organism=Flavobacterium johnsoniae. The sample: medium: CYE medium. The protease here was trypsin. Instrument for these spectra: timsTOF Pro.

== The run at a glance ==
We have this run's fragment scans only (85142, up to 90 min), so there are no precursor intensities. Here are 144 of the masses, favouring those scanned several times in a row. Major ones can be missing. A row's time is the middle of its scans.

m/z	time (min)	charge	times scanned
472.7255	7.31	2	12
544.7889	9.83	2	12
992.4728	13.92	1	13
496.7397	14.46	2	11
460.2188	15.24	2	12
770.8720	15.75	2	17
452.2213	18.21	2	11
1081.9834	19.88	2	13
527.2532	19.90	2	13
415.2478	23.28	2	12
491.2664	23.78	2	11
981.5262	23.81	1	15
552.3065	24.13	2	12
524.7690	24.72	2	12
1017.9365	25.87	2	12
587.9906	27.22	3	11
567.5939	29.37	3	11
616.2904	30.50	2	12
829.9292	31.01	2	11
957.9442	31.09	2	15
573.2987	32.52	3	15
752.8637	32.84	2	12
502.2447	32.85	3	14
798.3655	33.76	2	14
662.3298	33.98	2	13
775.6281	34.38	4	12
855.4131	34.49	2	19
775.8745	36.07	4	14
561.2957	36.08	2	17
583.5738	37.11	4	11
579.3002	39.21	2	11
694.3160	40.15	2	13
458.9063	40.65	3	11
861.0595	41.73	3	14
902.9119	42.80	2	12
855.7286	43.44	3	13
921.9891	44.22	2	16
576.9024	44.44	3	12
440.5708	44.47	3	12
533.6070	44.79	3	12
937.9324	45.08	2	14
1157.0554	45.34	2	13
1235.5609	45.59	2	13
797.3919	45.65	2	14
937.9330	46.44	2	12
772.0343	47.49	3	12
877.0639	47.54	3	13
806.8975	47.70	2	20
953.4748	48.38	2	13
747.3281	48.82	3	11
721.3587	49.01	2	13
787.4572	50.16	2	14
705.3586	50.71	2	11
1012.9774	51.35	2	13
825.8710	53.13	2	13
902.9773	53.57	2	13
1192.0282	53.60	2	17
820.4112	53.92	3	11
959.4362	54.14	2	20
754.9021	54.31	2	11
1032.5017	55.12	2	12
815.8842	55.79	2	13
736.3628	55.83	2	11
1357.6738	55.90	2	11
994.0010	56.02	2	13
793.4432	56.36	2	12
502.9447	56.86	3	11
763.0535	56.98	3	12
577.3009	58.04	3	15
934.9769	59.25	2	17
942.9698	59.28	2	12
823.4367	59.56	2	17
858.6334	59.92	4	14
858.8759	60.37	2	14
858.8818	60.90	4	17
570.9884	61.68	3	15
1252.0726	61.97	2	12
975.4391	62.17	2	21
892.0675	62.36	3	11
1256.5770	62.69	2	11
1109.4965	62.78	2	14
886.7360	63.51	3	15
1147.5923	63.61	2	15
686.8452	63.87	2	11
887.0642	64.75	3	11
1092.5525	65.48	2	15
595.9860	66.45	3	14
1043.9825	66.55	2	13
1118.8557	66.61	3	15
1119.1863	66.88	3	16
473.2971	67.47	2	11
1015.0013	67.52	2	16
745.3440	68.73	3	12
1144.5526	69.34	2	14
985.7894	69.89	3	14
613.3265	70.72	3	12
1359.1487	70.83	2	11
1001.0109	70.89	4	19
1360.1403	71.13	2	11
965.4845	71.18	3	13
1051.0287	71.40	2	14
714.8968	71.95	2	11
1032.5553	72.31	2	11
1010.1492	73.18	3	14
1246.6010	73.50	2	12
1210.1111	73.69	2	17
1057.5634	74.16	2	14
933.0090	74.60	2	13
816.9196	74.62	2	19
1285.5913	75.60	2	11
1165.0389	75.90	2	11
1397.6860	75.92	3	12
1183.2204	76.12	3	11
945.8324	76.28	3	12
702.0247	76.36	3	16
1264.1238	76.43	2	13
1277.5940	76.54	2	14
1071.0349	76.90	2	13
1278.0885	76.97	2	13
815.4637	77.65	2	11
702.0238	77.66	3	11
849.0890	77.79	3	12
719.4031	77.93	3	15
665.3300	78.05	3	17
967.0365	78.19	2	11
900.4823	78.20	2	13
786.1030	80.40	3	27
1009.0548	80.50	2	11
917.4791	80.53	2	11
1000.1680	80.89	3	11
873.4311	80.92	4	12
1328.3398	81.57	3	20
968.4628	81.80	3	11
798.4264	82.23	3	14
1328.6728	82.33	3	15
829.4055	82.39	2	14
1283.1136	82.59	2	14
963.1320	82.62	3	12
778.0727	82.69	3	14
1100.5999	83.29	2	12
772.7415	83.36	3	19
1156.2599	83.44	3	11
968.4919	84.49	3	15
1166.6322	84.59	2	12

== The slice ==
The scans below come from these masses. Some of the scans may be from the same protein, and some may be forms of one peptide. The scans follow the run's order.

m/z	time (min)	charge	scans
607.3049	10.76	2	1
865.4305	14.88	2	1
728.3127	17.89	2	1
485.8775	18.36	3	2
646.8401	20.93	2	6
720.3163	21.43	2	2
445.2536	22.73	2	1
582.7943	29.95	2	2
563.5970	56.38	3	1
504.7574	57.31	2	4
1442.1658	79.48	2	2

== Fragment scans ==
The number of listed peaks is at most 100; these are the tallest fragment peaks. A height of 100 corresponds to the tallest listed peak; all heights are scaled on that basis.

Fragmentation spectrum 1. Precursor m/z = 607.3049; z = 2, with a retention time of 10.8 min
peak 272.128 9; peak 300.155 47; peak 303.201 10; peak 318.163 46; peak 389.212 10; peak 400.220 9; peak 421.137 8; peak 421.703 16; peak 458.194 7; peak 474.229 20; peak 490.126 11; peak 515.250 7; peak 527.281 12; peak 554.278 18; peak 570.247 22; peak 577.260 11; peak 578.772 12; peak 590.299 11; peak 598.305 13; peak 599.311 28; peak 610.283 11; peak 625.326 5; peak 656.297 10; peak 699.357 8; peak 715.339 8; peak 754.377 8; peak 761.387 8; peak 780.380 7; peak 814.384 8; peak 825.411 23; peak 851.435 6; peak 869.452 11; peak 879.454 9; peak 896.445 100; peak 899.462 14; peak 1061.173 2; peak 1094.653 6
Labelled peaks: y3 +PTT = 318.163, y9 = 814.384, b3 +AAE = 272.128, b4 +K = 400.220, b8 = 754.377, b9 +A = 825.411, b10 +A = 896.445, y3-H2O = 300.155, parent-H2O(2+) = 598.305
Peptide: AAEKPAEGAAPTT (prob. 0.80)

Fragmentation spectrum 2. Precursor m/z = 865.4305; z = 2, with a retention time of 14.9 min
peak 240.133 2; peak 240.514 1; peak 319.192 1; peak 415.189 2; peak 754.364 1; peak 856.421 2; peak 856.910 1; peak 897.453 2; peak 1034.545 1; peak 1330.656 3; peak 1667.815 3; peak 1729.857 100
Labelled peaks: y3 +TAK = 319.192, y14 = 1330.656, b8 = 754.364, parent-H2O(2+) = 856.421, parent-NH3(2+) = 856.910, parent = 1729.857
Peptide: AAEKPAEGAAPTTDTTAK (prob. 0.60)

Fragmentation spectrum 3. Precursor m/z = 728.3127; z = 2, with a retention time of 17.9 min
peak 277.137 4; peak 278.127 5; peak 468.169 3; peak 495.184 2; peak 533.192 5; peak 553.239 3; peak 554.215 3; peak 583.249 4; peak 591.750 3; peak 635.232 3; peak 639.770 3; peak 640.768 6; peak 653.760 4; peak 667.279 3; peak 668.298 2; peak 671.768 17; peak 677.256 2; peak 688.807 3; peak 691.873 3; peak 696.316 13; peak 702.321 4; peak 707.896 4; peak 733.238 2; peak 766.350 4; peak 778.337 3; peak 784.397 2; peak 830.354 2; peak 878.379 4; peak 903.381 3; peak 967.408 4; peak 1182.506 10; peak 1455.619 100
Labelled peaks: y4 = 553.239, y5 +N = 667.279, y6 +Y = 830.354, y7 +H = 967.408, y10 +GAS = 1182.506, y10(2+) = 591.750, y11(2+) +C(cam) = 671.768, b8 = 903.381, y6-CH4SO = 766.350, y10-NH3(2+) = 583.249, y11-CH4SO(2+) = 639.770, parent = 1455.619
Peptide: IC(cam)GASHYNM(ox)QMK (prob. 0.50) or IC(cam)GASHYNMQM(ox)K (prob. 0.45)
Too few site-determining ions to place the modification firmly.

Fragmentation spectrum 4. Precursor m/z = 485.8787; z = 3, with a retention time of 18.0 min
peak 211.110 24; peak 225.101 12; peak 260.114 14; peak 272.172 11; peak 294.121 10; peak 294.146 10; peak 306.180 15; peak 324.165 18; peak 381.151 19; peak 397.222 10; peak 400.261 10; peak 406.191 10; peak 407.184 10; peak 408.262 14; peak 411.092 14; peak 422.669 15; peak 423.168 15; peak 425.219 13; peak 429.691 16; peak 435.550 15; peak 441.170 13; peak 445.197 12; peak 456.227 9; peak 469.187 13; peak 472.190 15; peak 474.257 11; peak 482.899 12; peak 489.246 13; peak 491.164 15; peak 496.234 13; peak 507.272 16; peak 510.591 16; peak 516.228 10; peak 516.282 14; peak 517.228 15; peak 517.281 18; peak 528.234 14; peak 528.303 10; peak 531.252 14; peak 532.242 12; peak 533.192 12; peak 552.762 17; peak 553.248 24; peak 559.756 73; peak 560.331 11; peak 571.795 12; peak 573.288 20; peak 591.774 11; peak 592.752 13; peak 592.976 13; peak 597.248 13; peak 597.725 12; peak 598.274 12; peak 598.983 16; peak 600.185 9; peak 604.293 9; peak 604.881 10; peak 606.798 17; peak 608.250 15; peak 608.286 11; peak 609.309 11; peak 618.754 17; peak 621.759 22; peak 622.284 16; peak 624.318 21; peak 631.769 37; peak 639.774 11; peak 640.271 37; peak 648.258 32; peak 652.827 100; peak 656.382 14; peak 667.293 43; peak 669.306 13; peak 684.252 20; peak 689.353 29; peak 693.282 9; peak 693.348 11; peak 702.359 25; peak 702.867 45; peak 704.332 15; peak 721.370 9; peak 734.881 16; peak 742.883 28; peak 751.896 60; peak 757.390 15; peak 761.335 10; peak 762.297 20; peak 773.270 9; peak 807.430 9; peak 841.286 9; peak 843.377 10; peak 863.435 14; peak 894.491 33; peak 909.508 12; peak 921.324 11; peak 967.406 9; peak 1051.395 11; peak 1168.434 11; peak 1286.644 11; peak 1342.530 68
Labelled peaks: y2 +M(ox)K = 294.146, y4 +MQ = 553.248, y5 +N = 667.293, y7 +HY = 967.406, y11 = 1342.530, y4-CH4SO = 489.246, b6-H2O = 608.250
Peptide: IC(cam)GASHYNMQM(ox)K (prob. 0.85) or IC(cam)GASHYNM(ox)QMK (prob. 0.05)
Too few site-determining ions to place the modification firmly.

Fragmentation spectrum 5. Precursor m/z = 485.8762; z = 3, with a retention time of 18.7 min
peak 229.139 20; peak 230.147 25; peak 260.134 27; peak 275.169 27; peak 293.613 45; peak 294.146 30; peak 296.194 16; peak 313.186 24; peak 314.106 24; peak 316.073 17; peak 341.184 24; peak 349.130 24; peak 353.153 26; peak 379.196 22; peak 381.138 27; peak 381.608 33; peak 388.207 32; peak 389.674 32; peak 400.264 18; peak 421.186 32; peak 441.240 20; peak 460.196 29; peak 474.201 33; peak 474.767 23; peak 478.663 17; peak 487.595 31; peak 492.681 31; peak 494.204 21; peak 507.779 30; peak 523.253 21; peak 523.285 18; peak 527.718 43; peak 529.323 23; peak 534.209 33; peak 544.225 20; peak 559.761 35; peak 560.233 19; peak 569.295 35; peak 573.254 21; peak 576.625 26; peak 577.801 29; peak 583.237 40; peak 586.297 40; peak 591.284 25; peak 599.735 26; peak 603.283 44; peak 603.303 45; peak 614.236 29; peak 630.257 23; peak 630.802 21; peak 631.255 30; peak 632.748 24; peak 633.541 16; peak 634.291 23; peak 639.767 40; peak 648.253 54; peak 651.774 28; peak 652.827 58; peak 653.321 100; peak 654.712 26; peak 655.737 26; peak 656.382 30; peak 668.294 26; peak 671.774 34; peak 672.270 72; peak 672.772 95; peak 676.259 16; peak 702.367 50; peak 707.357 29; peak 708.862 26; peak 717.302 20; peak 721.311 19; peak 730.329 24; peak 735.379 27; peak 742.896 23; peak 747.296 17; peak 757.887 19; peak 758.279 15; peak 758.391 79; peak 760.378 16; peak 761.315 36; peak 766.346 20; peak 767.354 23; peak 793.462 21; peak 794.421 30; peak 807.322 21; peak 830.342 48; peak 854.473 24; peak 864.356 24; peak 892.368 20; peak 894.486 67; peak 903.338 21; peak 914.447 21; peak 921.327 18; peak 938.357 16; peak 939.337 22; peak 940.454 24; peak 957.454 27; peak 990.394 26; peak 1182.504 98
Labelled peaks: y2 +M(ox)K = 294.146, y6 = 830.342, y8(2+) +SH = 527.718, y10 +GA = 1182.504, y11(2+) +C(cam) = 671.774, y2-CH4SO = 230.147, y5-CH4SO = 603.283, y6-CH4SO = 766.346, y10-NH3(2+) = 583.237, y11-CH4SO(2+) = 639.767
Peptide: IC(cam)GASHYNMQM(ox)K (prob. 0.75) or IC(cam)GASHYNM(ox)QMK (prob. 0.15)
Too few site-determining ions to place the modification firmly.
Looks chimeric with: NLNVVVGSEHTHGAQKPR, charge 4, m/z 486.51; its peaks: y3 = 400.264, b4 = 441.240, y6 = 656.382, y8 = 894.486

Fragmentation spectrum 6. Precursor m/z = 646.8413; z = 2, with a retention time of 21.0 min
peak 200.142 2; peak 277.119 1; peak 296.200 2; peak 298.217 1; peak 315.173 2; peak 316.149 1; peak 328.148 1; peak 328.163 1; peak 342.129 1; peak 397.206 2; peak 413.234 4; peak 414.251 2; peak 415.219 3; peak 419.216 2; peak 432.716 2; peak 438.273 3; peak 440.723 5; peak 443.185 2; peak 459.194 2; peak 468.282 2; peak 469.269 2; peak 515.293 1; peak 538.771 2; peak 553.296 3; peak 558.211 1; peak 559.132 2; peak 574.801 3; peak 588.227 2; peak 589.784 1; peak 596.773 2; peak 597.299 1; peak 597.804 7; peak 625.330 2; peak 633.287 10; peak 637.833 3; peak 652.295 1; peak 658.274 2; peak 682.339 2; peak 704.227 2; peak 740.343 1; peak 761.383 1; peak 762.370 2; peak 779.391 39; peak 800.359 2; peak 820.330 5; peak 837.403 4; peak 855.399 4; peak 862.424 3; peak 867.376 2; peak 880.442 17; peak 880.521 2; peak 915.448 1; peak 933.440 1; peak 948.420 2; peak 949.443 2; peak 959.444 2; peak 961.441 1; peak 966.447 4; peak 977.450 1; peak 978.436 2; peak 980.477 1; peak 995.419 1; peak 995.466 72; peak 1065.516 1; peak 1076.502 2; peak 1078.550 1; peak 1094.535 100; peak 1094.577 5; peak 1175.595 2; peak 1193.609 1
Labelled peaks: y3 +YKK = 438.273, y4 +D = 553.296, y5 +E = 682.339, y6 +P = 779.391, y7 +T = 880.442, y7(2+) = 440.723, y8 +D = 995.466, y9 +V = 1094.535, y10 +V = 1193.609, y10(2+) = 597.299, b3 +VVV = 298.217, b4 +D = 413.234, b8 = 855.399, y6-H2O = 761.383, y6-NH3 = 762.370, y7-H2O = 862.424, y8-H2O = 977.450, y8-NH3 = 978.436, y9-H2O(2+) = 538.771, y10-H2O = 1175.595, b8-H2O = 837.403, parent-H2O(2+) = 637.833, VDT internal = 316.149, TPE internal = 328.148, PED internal = 342.129, VVDT internal = 415.219, PEDYK internal = 633.287
Peptide: VVVDTPEDYKK (prob. 0.99)

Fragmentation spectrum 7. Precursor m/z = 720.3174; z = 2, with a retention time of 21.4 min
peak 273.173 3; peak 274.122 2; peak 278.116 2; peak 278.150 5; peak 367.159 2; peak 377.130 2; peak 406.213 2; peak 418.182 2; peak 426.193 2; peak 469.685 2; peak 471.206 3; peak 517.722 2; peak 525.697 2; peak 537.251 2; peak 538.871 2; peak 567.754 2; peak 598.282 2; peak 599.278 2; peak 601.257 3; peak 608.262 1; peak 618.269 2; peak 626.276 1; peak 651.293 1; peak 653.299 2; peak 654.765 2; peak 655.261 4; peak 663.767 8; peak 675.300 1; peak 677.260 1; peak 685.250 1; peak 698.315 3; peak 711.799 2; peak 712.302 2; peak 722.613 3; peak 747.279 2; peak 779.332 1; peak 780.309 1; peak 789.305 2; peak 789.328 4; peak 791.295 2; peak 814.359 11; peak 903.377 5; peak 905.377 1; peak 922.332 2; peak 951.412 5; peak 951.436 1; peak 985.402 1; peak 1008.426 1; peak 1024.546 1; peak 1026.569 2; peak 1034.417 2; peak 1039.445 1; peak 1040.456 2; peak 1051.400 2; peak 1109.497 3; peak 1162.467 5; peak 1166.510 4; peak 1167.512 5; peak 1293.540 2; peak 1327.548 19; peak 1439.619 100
Relative to scan 4, this peptide measures about 15.99 Da lighter. Shifted by that mass: scan 4's y2 to 278.150, y4 to 537.251, y5 to 651.293, y7 to 951.412.
Labelled peaks: y2 +MK = 278.150, y3 +Q = 406.213, y4 +M = 537.251, y5 +N = 651.293, y6 +Y = 814.359, y7 +H = 951.412, y9 +AS = 1109.497, y10 +G = 1166.510, y11(2+) +C(cam) = 663.767, b2 +IC(cam) = 274.122, b6 = 626.276, b7 +Y = 789.328, b8 +N = 903.377, b9 +M = 1034.417, b9(2+) = 517.722, b10 +Q = 1162.467, b11 +M = 1293.540, y11-H2O(2+) = 654.765, y11-NH3(2+) = 655.261, b5-H2O = 471.206, b6-H2O = 608.262, parent-NH3(2+) = 711.799, parent = 1439.619, parent-NH3(2+)+i = 712.302, y10+i = 1167.512
Peptide: IC(cam)GASHYNMQMK (prob. 0.99)

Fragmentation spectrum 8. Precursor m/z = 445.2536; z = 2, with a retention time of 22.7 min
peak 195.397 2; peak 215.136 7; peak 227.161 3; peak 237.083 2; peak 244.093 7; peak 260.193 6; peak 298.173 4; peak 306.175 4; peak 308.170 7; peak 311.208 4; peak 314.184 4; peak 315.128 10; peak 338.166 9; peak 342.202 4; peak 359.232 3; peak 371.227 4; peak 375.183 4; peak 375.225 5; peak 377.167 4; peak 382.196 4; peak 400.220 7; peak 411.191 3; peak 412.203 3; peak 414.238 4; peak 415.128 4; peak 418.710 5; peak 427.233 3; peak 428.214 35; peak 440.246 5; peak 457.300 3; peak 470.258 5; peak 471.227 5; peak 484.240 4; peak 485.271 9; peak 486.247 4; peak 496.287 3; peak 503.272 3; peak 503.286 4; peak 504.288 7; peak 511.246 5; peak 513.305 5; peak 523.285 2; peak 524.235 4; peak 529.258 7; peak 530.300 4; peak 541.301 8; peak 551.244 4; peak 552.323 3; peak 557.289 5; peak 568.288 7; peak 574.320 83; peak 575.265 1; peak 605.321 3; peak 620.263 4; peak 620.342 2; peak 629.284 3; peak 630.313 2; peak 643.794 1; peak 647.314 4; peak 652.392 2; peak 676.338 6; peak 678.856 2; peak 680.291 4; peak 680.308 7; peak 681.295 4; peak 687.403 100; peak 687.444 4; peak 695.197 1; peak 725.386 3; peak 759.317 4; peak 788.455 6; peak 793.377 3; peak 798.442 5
Labelled peaks: y2 +IK = 260.193, y3 +D = 375.225, y4 +Q = 503.286, y5 +A = 574.320, y6 +L = 687.403, y7 +T = 788.455, b6 = 630.313, y4-H2O = 485.271, y4-NH3 = 486.247, y5-NH3 = 557.289, b3-H2O = 298.173, b7-H2O = 725.386, QD internal = 244.093, AQD internal = 315.128, TLAQ internal = 414.238, LAQD internal = 428.214
Peptide: TTLAQDIK (prob. 0.99)

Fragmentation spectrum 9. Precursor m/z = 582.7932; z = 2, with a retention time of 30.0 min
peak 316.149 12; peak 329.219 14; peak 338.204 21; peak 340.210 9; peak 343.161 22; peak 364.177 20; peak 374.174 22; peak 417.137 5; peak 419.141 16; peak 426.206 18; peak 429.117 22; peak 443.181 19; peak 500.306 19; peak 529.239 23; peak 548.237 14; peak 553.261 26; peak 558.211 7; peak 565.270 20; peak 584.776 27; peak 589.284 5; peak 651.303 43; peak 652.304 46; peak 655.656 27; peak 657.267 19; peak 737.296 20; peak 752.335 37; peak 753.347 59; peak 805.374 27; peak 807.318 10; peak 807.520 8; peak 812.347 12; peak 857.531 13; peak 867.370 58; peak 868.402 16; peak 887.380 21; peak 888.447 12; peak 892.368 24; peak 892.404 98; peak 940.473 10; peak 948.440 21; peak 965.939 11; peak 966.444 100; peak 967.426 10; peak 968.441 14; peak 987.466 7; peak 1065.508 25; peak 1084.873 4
Relative to scan 6, this peptide measures about 128.10 Da lighter. Shifted by that mass: scan 6's y6 to 651.303 (y5 here), y7 to 752.335 (y6 here), y8 to 867.370 (y7 here), y9 to 966.444 (y8 here), y10 to 1065.508 (y9 here).
Labelled peaks: y5 = 651.303, y6 +T = 752.335, y7 +D = 867.370, y8 +V = 966.444, y9 +V = 1065.508, y8-H2O = 948.440, VDT internal = 316.149
Peptide: VVVDTPEDYK (prob. 0.99)

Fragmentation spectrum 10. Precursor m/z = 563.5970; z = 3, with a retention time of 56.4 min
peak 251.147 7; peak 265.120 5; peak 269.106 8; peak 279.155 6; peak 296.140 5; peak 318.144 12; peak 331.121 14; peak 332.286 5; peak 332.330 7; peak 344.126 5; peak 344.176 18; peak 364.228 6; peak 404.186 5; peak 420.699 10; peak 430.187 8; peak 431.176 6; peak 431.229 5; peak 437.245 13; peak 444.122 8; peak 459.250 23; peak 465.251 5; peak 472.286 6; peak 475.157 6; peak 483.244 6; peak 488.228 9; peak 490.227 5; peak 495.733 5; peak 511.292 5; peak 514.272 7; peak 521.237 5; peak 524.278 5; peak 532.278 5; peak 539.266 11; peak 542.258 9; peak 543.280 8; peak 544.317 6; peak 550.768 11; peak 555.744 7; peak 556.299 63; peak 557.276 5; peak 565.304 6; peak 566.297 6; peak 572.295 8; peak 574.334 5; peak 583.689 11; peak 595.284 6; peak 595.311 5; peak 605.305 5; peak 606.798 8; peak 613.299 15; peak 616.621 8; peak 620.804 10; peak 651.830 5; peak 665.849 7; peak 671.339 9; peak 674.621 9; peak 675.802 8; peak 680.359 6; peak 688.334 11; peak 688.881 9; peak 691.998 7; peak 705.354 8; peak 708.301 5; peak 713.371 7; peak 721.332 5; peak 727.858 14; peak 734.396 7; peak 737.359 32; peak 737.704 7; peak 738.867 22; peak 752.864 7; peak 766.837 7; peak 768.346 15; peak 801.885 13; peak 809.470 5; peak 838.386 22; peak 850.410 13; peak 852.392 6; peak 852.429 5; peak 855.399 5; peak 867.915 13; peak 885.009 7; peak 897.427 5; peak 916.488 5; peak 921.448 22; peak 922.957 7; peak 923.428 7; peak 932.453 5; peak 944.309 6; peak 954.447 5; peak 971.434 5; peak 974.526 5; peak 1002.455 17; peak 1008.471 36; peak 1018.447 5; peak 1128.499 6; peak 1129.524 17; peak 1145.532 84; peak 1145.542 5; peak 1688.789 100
Labelled peaks: -
Peptide: no confident match

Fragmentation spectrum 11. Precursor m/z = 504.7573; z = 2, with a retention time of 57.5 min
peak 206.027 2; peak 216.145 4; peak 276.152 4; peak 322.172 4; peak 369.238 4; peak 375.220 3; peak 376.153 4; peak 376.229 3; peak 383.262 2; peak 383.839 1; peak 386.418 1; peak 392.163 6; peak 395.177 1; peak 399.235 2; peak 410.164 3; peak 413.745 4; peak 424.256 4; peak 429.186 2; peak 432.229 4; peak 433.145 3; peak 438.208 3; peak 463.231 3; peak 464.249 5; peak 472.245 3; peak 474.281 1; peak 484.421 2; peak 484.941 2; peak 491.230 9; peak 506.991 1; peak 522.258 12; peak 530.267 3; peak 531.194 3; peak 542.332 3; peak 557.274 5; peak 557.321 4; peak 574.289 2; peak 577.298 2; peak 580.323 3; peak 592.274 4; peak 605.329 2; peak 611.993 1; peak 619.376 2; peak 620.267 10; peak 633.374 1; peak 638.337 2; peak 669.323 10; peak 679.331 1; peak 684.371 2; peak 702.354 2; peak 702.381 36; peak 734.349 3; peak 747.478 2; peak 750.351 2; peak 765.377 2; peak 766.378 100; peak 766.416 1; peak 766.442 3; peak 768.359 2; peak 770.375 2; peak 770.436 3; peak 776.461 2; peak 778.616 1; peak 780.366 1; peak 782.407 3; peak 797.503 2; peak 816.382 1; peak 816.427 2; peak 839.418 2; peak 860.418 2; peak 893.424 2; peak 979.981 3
Labelled peaks: y2 +EK = 276.152, y3 +V = 375.220, y4 +M(ox) = 522.258, y5 +F = 669.323, y6 +P = 766.378, y5-CH4SO = 605.329, y6-CH4SO = 702.381, b3-H2O = 322.172, M(ox)VE internal = 376.153, PFM(ox) internal = 392.163, PFM(ox)V internal = 491.230, PFM(ox)VE internal = 620.267
Peptide: ELPFM(ox)VEK (prob. 0.99)

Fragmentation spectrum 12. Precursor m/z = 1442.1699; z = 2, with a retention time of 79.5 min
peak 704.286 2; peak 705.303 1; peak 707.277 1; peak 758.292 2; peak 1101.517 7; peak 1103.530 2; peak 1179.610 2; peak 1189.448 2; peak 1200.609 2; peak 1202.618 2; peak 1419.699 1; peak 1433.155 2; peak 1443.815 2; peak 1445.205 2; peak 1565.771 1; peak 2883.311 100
Labelled peaks: y9 = 1101.517, y10 +V = 1200.609, y13 +FAF = 1565.771, b6 = 704.286, parent-H2O(2+) = 1433.155, parent = 2883.311
Peptide: AQMNC(cam)VPGMVTEFAFVPTYTTAEYR (prob. 0.60)

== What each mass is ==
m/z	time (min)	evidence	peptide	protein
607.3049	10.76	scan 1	AAEKPAEGAAPTT (uncertain)	cytochrome-c oxidase (A0A1M6RCL9), if the peptide is right
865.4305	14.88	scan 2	AAEKPAEGAAPTTDTTAK (uncertain)	cytochrome-c oxidase (A0A1M6RCL9), if the peptide is right
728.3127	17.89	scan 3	IC(cam)GASHYNM(ox)QMK (site uncertain)	cytochrome-c oxidase (A0A1M6RCL9)
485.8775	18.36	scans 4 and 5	IC(cam)GASHYNMQM(ox)K (site uncertain)	cytochrome-c oxidase (A0A1M6RCL9)
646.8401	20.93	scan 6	VVVDTPEDYKK	cytochrome-c oxidase (A0A1M6RCL9)
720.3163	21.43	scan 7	IC(cam)GASHYNMQMK	cytochrome-c oxidase (A0A1M6RCL9)
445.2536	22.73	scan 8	TTLAQDIK	cytochrome-c oxidase (A0A1M6RCL9)
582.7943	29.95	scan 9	VVVDTPEDYK	cytochrome-c oxidase (A0A1M6RCL9)
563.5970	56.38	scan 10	unassigned	-
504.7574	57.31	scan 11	ELPFM(ox)VEK	cytochrome-c oxidase (A0A1M6RCL9)
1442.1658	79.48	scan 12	AQMNC(cam)VPGMVTEFAFVPTYTTAEYR (uncertain)	cytochrome-c oxidase (A0A1M6RCL9), if the peptide is right

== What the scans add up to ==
- Scans 3, 4, 5, 6, 7, 8, 9 and 11: 5 peptides of cytochrome-c oxidase (SAMN05444388_101275, A0A1M6RCL9). These scans cover residues 274-281, 318-340 and 346-353 of its 396 residues. Scans 1, 2 and 12 may belong here too.